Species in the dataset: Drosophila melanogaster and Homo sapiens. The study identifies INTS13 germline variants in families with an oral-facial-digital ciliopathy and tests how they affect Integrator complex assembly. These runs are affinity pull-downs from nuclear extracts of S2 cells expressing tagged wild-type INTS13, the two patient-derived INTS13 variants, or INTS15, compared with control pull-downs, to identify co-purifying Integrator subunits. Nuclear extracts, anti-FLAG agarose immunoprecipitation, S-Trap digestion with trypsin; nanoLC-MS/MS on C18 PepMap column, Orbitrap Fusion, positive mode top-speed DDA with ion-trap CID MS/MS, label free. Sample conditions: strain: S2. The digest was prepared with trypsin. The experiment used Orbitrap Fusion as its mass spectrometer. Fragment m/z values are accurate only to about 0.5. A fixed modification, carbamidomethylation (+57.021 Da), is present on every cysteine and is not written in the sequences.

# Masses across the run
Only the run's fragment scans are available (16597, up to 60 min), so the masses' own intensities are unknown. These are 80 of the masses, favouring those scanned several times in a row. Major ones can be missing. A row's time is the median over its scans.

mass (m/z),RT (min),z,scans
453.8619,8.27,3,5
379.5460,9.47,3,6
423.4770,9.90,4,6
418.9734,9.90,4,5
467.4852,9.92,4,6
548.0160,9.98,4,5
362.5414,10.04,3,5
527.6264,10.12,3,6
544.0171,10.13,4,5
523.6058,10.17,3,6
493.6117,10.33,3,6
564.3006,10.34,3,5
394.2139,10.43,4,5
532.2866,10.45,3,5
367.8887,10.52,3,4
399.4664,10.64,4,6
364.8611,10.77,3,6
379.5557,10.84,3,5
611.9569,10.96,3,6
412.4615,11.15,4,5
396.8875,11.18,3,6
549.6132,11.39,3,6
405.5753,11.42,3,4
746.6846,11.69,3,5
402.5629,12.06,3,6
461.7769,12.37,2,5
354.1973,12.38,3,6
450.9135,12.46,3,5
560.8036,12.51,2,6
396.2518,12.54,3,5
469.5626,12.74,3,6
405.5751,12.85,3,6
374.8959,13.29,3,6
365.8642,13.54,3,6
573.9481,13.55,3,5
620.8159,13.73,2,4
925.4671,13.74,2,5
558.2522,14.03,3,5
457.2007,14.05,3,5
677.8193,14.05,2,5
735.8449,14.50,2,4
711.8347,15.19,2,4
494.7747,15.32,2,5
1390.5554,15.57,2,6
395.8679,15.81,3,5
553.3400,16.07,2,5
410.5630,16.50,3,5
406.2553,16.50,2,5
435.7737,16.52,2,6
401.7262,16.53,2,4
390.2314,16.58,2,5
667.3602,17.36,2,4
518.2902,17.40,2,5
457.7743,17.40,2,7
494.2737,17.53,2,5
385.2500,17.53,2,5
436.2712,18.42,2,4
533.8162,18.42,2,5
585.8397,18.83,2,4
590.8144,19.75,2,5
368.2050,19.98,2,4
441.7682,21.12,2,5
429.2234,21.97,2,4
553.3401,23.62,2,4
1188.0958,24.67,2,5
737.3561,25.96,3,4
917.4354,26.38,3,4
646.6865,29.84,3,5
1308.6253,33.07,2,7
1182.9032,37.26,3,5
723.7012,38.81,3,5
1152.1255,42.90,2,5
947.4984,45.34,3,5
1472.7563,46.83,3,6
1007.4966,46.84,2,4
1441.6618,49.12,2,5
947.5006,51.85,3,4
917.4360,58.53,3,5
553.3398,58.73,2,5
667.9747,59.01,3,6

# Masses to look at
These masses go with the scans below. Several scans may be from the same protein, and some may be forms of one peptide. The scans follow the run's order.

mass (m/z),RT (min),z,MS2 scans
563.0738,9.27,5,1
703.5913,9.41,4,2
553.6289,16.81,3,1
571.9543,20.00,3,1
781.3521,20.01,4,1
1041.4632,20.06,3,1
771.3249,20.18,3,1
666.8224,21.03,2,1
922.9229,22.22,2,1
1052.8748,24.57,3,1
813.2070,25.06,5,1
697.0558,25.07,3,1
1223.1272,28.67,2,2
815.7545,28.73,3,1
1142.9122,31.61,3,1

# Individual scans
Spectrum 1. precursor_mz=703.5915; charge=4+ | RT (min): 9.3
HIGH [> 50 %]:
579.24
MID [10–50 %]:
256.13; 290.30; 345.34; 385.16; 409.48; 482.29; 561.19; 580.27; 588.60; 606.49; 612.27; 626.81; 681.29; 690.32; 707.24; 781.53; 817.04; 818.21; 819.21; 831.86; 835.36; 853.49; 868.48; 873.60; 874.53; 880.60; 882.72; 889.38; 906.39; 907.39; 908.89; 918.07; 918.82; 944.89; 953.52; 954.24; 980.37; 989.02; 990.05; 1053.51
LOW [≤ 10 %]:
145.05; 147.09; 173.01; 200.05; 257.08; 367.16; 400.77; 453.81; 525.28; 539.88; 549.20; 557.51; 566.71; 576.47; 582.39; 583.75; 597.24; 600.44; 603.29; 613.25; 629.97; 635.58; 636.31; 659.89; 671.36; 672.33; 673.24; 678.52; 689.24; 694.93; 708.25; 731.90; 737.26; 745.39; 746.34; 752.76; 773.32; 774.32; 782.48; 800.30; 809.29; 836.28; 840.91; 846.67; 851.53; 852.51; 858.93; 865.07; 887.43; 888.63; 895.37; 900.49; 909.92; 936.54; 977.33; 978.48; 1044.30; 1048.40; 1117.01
Assigned peaks: 145.05 -> a2, 147.09 -> y1, 173.01 -> b2, 256.13 -> b3-H2O, 290.30 -> y5^2, 367.16 -> y3-H2O, 385.16 -> y3, 482.29 -> y4, 561.19 -> y5-H2O, 579.24 -> y5, 580.27 -> y5 iso1, 612.27 -> b17^3, 689.24 -> y6-H2O, 690.32 -> y6-NH3, 707.24 -> y6, 708.25 -> y6 iso1, 818.21 -> b15^2, 835.36 -> y7, 836.28 -> y7 iso1, 853.49 -> b8, 880.60 -> y24^3, 882.72 -> b16^2, 889.38 -> y8-NH3 or b25^3, 906.39 -> y8, 907.39 -> y8 iso1, 918.07 -> b17^2, 953.52 -> b18^2, 977.33 -> y9, 978.48 -> y9 iso1, 989.02 -> b19^2, 1048.40 -> y10, 1117.01 -> b21^2
Sequences that fit: {"ATTPDRPNHTKDDNAEAAAQQPPHTK": "99%"}

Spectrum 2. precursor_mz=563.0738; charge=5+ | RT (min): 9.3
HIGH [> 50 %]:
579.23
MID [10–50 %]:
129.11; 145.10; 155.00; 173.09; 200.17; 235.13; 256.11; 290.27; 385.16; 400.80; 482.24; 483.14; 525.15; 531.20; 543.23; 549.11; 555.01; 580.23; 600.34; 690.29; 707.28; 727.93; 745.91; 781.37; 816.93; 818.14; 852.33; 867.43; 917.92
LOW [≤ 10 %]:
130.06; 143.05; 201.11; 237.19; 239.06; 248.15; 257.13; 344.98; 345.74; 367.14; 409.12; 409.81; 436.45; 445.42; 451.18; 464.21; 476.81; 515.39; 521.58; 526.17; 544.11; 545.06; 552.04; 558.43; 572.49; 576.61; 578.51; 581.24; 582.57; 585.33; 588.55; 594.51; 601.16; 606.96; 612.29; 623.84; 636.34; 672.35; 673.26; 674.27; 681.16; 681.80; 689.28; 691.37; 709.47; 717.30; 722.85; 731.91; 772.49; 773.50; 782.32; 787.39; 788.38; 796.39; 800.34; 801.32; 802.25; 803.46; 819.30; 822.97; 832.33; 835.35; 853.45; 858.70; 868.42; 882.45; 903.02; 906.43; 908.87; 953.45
The same neutral mass as scan 1, in a different charge state and at about the same time. The peaks in common include that scan's b17^2, b18^2, y3, y4, y5, y5^2, y6 and y8.
Assigned peaks: 129.11 -> y1-H2O, 145.10 -> a2, 155.00 -> b2-H2O, 173.09 -> b2, 248.15 -> y2, 256.11 -> b3-H2O, 290.27 -> y5^2, 367.14 -> y3-H2O, 385.16 -> y3, 464.21 -> y4-H2O, 482.24 -> y4, 483.14 -> y4 iso1, 579.23 -> y5, 580.23 -> y5 iso1, 681.80 -> y13^2, 690.29 -> y6-NH3, 691.37 -> y6-NH3 iso1, 707.28 -> y6, 818.14 -> b15^2, 882.45 -> b16^2, 906.43 -> y8, 917.92 -> b17^2, 953.45 -> b18^2
Sequences that fit: {"ATTPDRPNHTKDDNAEAAAQQPPHTK": "99%"}

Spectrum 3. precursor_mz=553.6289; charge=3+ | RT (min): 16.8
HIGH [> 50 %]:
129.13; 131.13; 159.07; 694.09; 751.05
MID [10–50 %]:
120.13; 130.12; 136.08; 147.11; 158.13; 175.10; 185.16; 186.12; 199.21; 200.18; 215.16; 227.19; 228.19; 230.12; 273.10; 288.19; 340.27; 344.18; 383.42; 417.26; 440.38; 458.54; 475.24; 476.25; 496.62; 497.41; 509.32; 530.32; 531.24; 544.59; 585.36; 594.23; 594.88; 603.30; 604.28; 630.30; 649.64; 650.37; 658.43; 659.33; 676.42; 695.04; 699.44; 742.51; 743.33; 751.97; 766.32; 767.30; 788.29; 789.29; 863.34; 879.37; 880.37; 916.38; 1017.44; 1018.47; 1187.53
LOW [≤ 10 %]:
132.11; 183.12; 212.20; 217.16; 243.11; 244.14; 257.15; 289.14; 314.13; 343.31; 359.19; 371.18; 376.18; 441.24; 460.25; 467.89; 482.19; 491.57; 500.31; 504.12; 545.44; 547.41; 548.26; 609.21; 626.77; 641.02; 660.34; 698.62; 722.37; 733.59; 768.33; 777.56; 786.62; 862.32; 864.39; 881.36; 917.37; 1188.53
Assigned peaks: 131.13 -> a2, 159.07 -> b2, 175.10 -> y1, 273.10 -> b3, 288.19 -> y2, 344.18 -> b4, 417.26 -> y3, 500.31 -> y8-H2O^2, 509.32 -> y8^2, 530.32 -> y4, 594.23 -> y10^2, 658.43 -> y11^2, 659.33 -> y5, 660.34 -> y5 iso1, 694.09 -> y12^2, 751.05 -> y13^2, 786.62 -> y14^2, 788.29 -> y6, 789.29 -> y6 iso1, 916.38 -> y7, 917.37 -> y7 iso1, 1017.44 -> y8, 1018.47 -> y8 iso1
Sequences that fit: {"SANAQGLTKEEIELR": "99%"}

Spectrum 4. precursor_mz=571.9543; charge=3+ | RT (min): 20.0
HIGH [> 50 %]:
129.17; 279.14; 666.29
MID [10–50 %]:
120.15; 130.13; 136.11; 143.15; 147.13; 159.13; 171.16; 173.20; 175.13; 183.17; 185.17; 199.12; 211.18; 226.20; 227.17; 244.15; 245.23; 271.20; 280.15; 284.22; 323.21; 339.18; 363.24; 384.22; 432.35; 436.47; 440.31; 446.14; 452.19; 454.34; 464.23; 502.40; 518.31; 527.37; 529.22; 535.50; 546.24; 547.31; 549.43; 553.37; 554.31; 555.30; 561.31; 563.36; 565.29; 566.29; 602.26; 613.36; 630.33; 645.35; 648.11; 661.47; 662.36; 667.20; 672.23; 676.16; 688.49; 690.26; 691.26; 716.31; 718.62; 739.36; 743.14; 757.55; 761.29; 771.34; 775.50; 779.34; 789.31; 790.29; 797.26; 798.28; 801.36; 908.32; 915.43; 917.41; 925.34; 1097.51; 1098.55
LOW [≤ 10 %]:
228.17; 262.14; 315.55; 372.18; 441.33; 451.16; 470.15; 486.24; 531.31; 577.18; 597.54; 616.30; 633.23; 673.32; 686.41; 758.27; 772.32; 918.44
Assigned peaks: 120.15 -> imm F, 175.13 -> y1, 262.14 -> y2, 363.24 -> y3, 446.14 -> y4-H2O, 464.23 -> y4, 518.31 -> b4, 565.29 -> y5, 566.29 -> y5 iso1, 633.23 -> b5, 666.29 -> y6, 667.20 -> y6 iso1, 690.26 -> b6, 691.26 -> b6 iso1, 771.34 -> b7-H2O, 772.32 -> b7-H2O iso1, 789.31 -> b7, 790.29 -> b7 iso1, 797.26 -> y7, 798.28 -> y7 iso1, 917.41 -> b8, 918.44 -> b8 iso1, 925.34 -> y8
Sequences that fit: {"KFEIDGVQMTTTTSR": "99%"}

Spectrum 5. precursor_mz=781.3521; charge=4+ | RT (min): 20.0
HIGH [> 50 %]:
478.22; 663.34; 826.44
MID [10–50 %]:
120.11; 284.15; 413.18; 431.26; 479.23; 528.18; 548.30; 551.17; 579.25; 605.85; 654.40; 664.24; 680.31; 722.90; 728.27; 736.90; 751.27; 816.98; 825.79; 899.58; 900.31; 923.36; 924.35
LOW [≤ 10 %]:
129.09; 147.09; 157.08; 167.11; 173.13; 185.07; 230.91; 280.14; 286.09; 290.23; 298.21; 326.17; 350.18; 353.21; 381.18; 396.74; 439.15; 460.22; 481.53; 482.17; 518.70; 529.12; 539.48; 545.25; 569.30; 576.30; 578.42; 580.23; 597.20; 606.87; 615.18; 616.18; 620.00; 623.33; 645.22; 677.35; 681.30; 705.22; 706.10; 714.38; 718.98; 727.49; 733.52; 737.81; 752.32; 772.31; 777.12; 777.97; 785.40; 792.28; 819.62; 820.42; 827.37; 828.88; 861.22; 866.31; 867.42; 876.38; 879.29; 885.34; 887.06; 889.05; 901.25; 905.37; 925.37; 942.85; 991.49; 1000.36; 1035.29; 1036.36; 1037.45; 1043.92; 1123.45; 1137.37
Assigned peaks: 120.11 -> imm F, 129.09 -> y1-H2O, 147.09 -> y1, 284.15 -> y2, 326.17 -> b3, 381.18 -> y3, 439.15 -> b4, 460.22 -> y4-H2O, 478.22 -> y4, 479.23 -> y4 iso1, 548.30 -> b10^2 or a5, 551.17 -> y16^3, 576.30 -> b5, 579.25 -> y5, 580.23 -> y5 iso1, 605.85 -> b11^2, 663.34 -> b12^2, 680.31 -> y6, 681.30 -> y6 iso1, 705.22 -> b6, 706.10 -> b6 iso1, 736.90 -> b13^2, 751.27 -> y7, 752.32 -> y7 iso1, 792.28 -> b7, 816.98 -> y16-H2O^2, 825.79 -> y16^2, 828.88 -> b15^2, 866.31 -> y8, 879.29 -> b8, 885.34 -> b16^2, 899.58 -> y17^2, 905.37 -> y9-H2O, 923.36 -> y9, 924.35 -> y9 iso1, 942.85 -> b17^2, 1000.36 -> b18^2, 1036.36 -> y10, 1037.45 -> y10 iso1, 1043.92 -> b19^2, 1123.45 -> y11
Sequences that fit: {"STHLHESSTDDDFPSLDDSLGDATTPPHK": "99%"}

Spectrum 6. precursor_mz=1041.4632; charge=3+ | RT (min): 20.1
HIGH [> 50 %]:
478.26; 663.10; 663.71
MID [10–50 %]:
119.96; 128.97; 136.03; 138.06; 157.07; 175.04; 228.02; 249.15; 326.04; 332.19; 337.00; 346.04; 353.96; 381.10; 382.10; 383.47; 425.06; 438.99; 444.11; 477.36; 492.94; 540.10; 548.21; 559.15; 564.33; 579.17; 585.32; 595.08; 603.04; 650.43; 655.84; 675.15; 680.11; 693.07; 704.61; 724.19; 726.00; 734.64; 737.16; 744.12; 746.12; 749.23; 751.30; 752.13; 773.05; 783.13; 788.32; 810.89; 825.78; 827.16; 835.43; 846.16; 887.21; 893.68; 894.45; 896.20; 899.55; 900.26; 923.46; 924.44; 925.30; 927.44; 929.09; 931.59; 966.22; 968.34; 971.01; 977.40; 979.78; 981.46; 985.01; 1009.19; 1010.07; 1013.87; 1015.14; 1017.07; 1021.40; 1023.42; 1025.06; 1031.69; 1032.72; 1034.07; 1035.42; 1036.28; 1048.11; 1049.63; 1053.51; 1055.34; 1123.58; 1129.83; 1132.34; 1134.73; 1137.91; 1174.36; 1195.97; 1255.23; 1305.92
Same neutral mass as scan 5, in a different charge state and at about the same time. Shared peaks include scan 5's y3, y4, y5, y7, y9, y11, y16^2 and y17^2.
Assigned peaks: 119.96 -> imm F, 326.04 -> b3, 381.10 -> y3, 478.26 -> y4, 548.21 -> b10^2 or a5, 579.17 -> y5, 663.10 -> b12^2, 737.16 -> b13^2, 751.30 -> y7, 825.78 -> y16^2, 899.55 -> y17^2, 923.46 -> y9, 1123.58 -> y11
Sequences that fit: {"STHLHESSTDDDFPSLDDSLGDATTPPHK": "90%"}

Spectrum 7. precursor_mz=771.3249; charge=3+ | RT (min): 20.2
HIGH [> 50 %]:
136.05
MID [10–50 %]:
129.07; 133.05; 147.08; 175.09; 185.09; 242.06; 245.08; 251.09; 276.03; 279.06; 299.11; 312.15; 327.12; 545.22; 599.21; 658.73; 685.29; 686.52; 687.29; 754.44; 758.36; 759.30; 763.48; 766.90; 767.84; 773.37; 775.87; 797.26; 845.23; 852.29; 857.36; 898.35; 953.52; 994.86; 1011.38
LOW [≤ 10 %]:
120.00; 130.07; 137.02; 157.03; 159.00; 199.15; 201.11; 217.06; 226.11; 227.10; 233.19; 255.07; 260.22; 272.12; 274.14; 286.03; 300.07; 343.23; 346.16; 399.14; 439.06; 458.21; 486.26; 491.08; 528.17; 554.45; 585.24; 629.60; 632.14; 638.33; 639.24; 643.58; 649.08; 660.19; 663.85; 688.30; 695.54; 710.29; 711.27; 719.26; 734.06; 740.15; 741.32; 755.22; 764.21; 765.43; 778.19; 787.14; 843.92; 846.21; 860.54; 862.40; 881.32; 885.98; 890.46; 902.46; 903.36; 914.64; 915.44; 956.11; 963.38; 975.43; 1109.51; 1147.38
Assigned peaks: 136.05 -> imm Y, 157.03 -> y1-H2O or y2^2, 175.09 -> y1, 251.09 -> a2, 279.06 -> b2, 312.15 -> y2, 491.08 -> b4-H2O, 638.33 -> y10^2, 685.29 -> y5, 766.90 -> y12^2, 845.23 -> y6, 846.21 -> y6 iso1, 902.46 -> y15^2
Sequences that fit: {"YDETTGICPEGDECPYLHR": "99%"}

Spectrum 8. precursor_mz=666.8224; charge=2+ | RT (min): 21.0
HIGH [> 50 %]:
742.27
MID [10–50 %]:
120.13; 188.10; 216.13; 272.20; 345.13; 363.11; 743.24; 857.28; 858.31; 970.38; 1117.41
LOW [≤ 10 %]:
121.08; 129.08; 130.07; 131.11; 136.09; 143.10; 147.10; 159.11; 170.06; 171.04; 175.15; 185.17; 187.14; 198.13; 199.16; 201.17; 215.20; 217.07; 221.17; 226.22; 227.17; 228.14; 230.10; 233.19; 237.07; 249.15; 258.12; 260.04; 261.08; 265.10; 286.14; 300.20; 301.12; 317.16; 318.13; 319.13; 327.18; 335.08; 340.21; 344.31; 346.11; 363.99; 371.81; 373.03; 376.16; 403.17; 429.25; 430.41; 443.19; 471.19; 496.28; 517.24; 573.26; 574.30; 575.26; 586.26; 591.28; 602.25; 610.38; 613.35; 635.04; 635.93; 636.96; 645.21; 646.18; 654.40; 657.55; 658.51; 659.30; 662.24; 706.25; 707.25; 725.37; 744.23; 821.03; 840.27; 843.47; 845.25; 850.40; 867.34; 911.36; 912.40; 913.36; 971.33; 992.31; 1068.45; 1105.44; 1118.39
Assigned peaks: 120.13 -> imm F, 175.15 -> y1, 188.10 -> a2, 198.13 -> b2-H2O, 216.13 -> b2, 272.20 -> y2, 335.08 -> a3, 345.13 -> b3-H2O, 363.11 -> b3, 363.99 -> b3 iso1, 371.81 -> y6^2, 403.17 -> y3, 429.25 -> y7^2, 517.24 -> y4, 742.27 -> y6, 743.24 -> y6 iso1, 840.27 -> y7-NH3, 857.28 -> y7, 858.31 -> y7 iso1, 912.40 -> b8-H2O, 970.38 -> y8, 971.33 -> y8 iso1, 1117.41 -> y9, 1118.39 -> y9 iso1
Sequences that fit: {"NTFIDPQNMPR": "99%"}

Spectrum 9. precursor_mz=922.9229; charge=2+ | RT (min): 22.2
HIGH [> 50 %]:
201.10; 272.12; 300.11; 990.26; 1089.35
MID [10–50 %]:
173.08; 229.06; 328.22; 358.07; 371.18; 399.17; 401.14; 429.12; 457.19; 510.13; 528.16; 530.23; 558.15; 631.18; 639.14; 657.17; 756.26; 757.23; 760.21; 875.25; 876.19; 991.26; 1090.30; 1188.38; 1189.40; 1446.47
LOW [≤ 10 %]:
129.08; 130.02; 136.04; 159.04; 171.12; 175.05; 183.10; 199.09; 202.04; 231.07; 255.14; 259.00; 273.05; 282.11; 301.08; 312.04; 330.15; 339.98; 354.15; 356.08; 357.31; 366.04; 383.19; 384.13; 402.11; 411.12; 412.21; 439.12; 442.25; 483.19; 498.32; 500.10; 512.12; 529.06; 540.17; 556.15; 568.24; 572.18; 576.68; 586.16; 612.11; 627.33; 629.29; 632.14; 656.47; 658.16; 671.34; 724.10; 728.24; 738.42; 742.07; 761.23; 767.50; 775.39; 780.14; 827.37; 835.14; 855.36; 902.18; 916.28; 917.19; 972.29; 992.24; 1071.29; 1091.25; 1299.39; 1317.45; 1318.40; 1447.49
Assigned peaks: 173.08 -> a2, 175.05 -> y1, 183.10 -> b2-H2O, 201.10 -> b2, 272.12 -> y2 or a3, 282.11 -> b3-H2O, 300.11 -> b3, 371.18 -> a4, 383.19 -> y3-H2O, 384.13 -> y3-NH3, 399.17 -> b4, 401.14 -> y3, 402.11 -> y3 iso1, 500.10 -> a5, 510.13 -> b5-H2O, 512.12 -> y4-H2O, 528.16 -> b5, 529.06 -> b5 iso1, 530.23 -> y4, 629.29 -> a6, 631.18 -> y5, 632.14 -> y5 iso1, 639.14 -> b6-H2O, 657.17 -> b6, 658.16 -> b6 iso1, 728.24 -> a7, 756.26 -> b7, 757.23 -> b7 iso1, 760.21 -> y6, 761.23 -> y6 iso1, 827.37 -> a8, 855.36 -> b8, 875.25 -> y7, 876.19 -> y7 iso1, 972.29 -> y8-H2O, 990.26 -> y8, 991.26 -> y8 iso1, 1071.29 -> y9-H2O, 1089.35 -> y9, 1090.30 -> y9 iso1, 1188.38 -> y10, 1189.40 -> y10 iso1, 1299.39 -> y11-H2O, 1317.45 -> y11, 1318.40 -> y11 iso1, 1446.47 -> y12, 1447.49 -> y12 iso1
Sequences that fit: {"AEVVEEVVDDETEEPR": "99%"}

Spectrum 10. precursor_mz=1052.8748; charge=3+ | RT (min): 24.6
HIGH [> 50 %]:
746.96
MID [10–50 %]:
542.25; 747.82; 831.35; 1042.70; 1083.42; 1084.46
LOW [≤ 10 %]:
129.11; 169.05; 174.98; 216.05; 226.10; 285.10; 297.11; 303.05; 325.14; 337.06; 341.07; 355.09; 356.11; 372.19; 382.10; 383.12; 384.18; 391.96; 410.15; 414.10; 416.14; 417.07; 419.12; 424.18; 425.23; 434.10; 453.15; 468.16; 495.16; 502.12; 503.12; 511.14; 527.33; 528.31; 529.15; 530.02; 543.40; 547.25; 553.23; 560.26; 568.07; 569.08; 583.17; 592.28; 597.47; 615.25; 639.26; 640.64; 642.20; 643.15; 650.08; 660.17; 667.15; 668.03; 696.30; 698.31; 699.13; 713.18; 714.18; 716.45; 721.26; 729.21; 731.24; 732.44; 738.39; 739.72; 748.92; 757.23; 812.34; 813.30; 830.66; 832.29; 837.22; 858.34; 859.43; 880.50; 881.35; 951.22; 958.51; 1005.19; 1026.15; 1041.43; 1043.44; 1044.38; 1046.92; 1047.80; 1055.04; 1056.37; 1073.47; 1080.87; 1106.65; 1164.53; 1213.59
Assigned peaks: 174.98 -> y1, 216.05 -> b2, 303.05 -> b3, 383.12 -> y3, 384.18 -> y3 iso1, 434.10 -> b4, 530.02 -> b5-NH3, 542.25 -> y10^2, 547.25 -> b5, 583.17 -> y5, 660.17 -> b6, 731.24 -> b7, 738.39 -> y22^3, 746.96 -> y14^2, 757.23 -> y7, 831.35 -> y16^2, 858.34 -> y8, 1042.70 -> y21^2, 1046.92 -> p-H2O^3, 1073.47 -> b10, 1083.42 -> y10, 1084.46 -> y10 iso1
Sequences that fit: {"QSSMILAVNEPAGVVPAPPSQPQTSSTVHAR": "99%"}

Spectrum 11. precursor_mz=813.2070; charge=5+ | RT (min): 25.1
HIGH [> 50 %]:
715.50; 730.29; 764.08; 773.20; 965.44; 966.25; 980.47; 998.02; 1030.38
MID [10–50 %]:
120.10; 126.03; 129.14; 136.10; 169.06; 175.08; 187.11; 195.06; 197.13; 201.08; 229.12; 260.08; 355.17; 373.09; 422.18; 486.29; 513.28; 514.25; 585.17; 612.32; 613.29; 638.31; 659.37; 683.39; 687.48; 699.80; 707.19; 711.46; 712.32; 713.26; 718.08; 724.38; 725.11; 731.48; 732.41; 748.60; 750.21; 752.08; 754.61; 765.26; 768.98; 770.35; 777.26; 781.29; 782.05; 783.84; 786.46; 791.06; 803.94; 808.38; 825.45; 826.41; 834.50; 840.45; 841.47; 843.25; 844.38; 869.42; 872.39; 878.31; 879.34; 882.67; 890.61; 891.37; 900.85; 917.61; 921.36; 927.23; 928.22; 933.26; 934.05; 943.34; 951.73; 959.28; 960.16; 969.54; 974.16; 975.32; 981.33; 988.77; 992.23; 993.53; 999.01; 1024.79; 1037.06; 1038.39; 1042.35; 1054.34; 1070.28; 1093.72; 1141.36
Assigned peaks: 136.10 -> imm Y, 229.12 -> a2, 513.28 -> y4, 612.32 -> y5, 613.29 -> y5 iso1, 659.37 -> b6, 711.46 -> y6, 713.26 -> b7-NH3, 730.29 -> b7, 731.48 -> b7 iso1, 840.45 -> y7, 843.25 -> b8, 844.38 -> b8 iso1, 933.26 -> y24^3, 965.44 -> y25^3, 969.54 -> y8, 998.02 -> y26^3, 1030.38 -> y27^3
Sequences that fit: {"QQYPAAALMPPPPPSLTNNHNHETIDEEEEVVIRPK": "90%"}

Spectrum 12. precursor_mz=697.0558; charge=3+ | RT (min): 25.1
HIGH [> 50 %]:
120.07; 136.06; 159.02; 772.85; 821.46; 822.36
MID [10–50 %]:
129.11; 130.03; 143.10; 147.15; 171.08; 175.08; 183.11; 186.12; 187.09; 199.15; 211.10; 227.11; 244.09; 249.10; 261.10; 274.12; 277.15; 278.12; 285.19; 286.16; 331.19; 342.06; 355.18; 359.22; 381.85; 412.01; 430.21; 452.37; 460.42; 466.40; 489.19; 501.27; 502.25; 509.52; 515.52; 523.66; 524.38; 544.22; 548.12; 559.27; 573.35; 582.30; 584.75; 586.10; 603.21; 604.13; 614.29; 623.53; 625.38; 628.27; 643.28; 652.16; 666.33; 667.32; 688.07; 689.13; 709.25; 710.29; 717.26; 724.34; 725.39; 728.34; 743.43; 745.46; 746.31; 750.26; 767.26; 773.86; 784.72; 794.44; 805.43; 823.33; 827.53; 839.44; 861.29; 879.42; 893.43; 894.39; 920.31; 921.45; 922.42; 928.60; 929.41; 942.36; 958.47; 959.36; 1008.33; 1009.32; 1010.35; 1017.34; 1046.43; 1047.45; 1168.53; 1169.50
Assigned peaks: 129.11 -> a1, 143.10 -> b2^2, 175.08 -> y1, 249.10 -> b4^2, 277.15 -> b5^2, 285.19 -> b2, 355.18 -> b7^2, 452.37 -> b9-H2O^2, 501.27 -> y4, 584.75 -> y10^2, 614.29 -> y5, 709.25 -> b7, 710.29 -> b7 iso1, 728.34 -> y6, 827.53 -> y7, 921.45 -> b9, 942.36 -> y8, 1168.53 -> y10, 1169.50 -> y10 iso1
Sequences that fit: {"RQPNGVGIVPEDVNIIVNR": "99%"}

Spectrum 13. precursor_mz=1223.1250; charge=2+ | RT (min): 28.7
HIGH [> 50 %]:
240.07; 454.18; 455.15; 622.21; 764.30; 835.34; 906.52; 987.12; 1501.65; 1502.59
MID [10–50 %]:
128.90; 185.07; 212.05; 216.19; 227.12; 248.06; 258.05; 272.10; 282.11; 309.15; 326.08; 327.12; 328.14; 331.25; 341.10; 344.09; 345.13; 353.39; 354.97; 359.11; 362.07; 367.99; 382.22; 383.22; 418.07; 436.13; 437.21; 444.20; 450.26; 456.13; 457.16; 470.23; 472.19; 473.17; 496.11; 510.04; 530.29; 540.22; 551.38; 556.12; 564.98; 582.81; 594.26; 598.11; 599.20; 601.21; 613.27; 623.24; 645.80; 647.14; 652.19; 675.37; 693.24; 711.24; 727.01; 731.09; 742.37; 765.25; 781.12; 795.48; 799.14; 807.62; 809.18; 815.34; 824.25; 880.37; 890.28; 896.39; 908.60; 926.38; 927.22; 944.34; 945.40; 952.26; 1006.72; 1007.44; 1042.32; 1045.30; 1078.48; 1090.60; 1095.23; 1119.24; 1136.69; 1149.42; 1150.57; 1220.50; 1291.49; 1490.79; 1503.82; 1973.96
Assigned peaks: 240.07 -> b2-H2O, 248.06 -> y2, 258.05 -> b2, 327.12 -> b3-H2O, 450.26 -> y4, 473.17 -> b4, 551.38 -> y5, 622.21 -> y6, 623.24 -> y6 iso1, 693.24 -> y7, 764.30 -> y8, 765.25 -> y8 iso1, 835.34 -> y9, 906.52 -> y10, 926.38 -> b9-H2O, 927.22 -> b9-NH3, 944.34 -> b9, 987.12 -> y22^2, 1007.44 -> y11, 1078.48 -> y12, 1149.42 -> y13, 1150.57 -> y13 iso1, 1220.50 -> y14, 1291.49 -> y15, 1501.65 -> y17, 1502.59 -> y17 iso1
Sequences that fit: {"EQSQPSSSLPIAAAATAAAAATTTTK": "99%"}

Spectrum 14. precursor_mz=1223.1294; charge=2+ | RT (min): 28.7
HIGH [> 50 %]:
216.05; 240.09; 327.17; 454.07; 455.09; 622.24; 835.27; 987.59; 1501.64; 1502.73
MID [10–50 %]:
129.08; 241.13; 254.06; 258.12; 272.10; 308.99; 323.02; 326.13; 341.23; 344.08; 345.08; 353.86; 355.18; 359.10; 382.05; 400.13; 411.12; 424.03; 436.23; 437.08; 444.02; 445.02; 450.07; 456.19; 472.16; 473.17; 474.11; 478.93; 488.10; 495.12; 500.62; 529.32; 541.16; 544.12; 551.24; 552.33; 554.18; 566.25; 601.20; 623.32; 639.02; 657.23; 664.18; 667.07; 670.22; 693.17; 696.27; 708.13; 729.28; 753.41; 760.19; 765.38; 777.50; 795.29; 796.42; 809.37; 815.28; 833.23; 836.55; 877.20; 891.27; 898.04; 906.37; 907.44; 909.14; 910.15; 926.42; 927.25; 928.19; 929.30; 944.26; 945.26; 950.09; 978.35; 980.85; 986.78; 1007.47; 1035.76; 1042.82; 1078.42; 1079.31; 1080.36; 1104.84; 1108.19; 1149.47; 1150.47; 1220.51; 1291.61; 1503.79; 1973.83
Same precursor as scan 13 and at about the same time. Shared peaks include scan 13's y10, y11, y12, y13, y14, y15, y17 and y22^2.
Assigned peaks: 129.08 -> y1-H2O, 240.09 -> b2-H2O, 258.12 -> b2, 327.17 -> b3-H2O, 445.02 -> a4, 450.07 -> y4, 455.09 -> b4-H2O, 551.24 -> y5, 622.24 -> y6, 623.32 -> y6 iso1, 639.02 -> b6-H2O, 657.23 -> b6, 693.17 -> y7, 835.27 -> y9, 906.37 -> y10, 926.42 -> b9-H2O, 944.26 -> b9, 986.78 -> y22^2, 1007.47 -> y11, 1078.42 -> y12, 1079.31 -> y12 iso1, 1149.47 -> y13, 1150.47 -> y13 iso1, 1220.51 -> y14, 1291.61 -> y15, 1501.64 -> y17, 1502.73 -> y17 iso1
Sequences that fit: {"EQSQPSSSLPIAAAATAAAAATTTTK": "99%"}

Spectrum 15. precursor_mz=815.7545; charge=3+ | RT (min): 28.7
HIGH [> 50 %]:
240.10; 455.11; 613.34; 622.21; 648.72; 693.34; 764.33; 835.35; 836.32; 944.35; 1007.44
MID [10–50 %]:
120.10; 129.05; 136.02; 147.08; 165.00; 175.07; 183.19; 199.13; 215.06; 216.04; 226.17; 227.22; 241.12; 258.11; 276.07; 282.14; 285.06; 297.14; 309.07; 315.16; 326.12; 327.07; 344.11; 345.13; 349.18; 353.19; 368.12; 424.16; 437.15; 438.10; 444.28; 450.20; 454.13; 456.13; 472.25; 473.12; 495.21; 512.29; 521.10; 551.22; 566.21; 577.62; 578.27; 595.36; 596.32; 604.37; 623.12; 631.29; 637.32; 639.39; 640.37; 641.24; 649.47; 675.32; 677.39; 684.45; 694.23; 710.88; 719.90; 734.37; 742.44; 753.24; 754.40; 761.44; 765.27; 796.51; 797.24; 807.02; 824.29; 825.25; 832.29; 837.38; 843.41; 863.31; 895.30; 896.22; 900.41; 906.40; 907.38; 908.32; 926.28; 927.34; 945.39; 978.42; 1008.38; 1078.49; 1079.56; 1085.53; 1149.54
Same neutral mass as scan 14, at another charge and at about the same time. The peaks in common include scan 14's y5, y6, y7, y9, y10, y11, y12 and y13.
Assigned peaks: 129.05 -> y1-H2O, 147.08 -> y1, 175.07 -> y3^2, 258.11 -> b2, 327.07 -> b3-H2O, 349.18 -> y3, 450.20 -> y4, 455.11 -> b4-H2O, 473.12 -> b4, 551.22 -> y5, 622.21 -> y6, 623.12 -> y6 iso1, 648.72 -> b13^2, 675.32 -> y7-H2O or b14-H2O^2, 684.45 -> b14^2, 693.34 -> y7, 694.23 -> y7 iso1, 710.88 -> b15-H2O^2, 719.90 -> b15^2, 764.33 -> y8, 765.27 -> y8 iso1, 835.35 -> y9, 836.32 -> y9 iso1, 906.40 -> y10, 907.38 -> y10 iso1, 944.35 -> b9, 945.39 -> b9 iso1, 1007.44 -> y11, 1008.38 -> y11 iso1, 1078.49 -> y12, 1079.56 -> y12 iso1, 1149.54 -> y13
Sequences that fit: {"EQSQPSSSLPIAAAATAAAAATTTTK": "99%"}

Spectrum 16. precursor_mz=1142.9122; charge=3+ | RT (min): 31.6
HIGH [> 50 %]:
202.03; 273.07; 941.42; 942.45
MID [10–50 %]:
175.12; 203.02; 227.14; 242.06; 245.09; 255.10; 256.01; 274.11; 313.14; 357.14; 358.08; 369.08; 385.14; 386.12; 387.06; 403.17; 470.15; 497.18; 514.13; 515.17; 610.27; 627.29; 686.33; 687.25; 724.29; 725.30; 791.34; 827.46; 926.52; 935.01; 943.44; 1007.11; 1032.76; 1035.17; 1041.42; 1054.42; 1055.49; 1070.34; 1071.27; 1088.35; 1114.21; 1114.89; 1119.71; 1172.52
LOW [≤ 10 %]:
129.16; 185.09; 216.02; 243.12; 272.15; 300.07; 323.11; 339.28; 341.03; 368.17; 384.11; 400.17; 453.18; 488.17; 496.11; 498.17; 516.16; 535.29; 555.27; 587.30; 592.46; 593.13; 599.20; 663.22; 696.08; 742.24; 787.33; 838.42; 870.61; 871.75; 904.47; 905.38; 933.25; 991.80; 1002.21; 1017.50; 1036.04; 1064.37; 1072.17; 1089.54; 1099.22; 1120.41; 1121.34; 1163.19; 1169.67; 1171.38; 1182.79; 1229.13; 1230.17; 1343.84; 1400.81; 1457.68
Assigned peaks: 175.12 -> y1, 202.03 -> b2, 245.09 -> a3, 273.07 -> b3, 369.08 -> b4-NH3, 386.12 -> b4, 387.06 -> b4 iso1, 488.17 -> y4, 497.18 -> b5-NH3, 514.13 -> b5, 610.27 -> b6-NH3, 627.29 -> b6, 686.33 -> y6, 724.29 -> b7-H2O, 742.24 -> b7, 787.33 -> y7, 838.42 -> b8-NH3, 935.01 -> y17^2, 941.42 -> y9, 942.45 -> y9 iso1, 991.80 -> y18^2, 1035.17 -> y19^2, 1054.42 -> y10, 1055.49 -> y10 iso1, 1114.21 -> y21^2, 1171.38 -> y22^2, 1172.52 -> a11, 1182.79 -> y11, 1229.13 -> y23^2, 1400.81 -> y26^2, 1457.68 -> y27^2
Sequences that fit: {"NSALQLDLDDDSASLQSQDIDKLPGTPTSILR": "99%"}

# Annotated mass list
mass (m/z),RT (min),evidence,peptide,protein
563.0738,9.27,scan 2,ATTPDRPNHTKDDNAEAAAQQPPHTK,Slik
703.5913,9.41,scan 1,ATTPDRPNHTKDDNAEAAAQQPPHTK,Slik
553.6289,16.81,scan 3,SANAQGLTKEEIELR,Slik
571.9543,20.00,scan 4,KFEIDGVQMTTTTSR,Slik
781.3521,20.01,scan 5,STHLHESSTDDDFPSLDDSLGDATTPPHK,Slik
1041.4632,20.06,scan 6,STHLHESSTDDDFPSLDDSLGDATTPPHK,Slik
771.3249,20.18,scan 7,YDETTGICPEGDECPYLHR,unk
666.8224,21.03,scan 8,NTFIDPQNMPR,Slik
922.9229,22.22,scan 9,AEVVEEVVDDETEEPR,Slik
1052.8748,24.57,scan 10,QSSMILAVNEPAGVVPAPPSQPQTSSTVHAR,Slik
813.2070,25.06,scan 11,QQYPAAALMPPPPPSLTNNHNHETIDEEEEVVIRPK,Slik
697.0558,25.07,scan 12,RQPNGVGIVPEDVNIIVNR,Slik
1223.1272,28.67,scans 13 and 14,EQSQPSSSLPIAAAATAAAAATTTTK,Slik
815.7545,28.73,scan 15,EQSQPSSSLPIAAAATAAAAATTTTK,Slik
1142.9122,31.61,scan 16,NSALQLDLDDDSASLQSQDIDKLPGTPTSILR,Slik

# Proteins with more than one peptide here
- Scans 1, 2, 3, 4, 5, 6, 8, 9, 10, 11, 12, 13, 14, 15 and 16: 11 peptides of Sterile20-like kinase, isoform B (Slik, Q9W179). These scans cover residues 313-360, 364-415, 633-692, 756-774, 831-866, 875-889, 901-915 and 1345-1355 of its 1703 residues.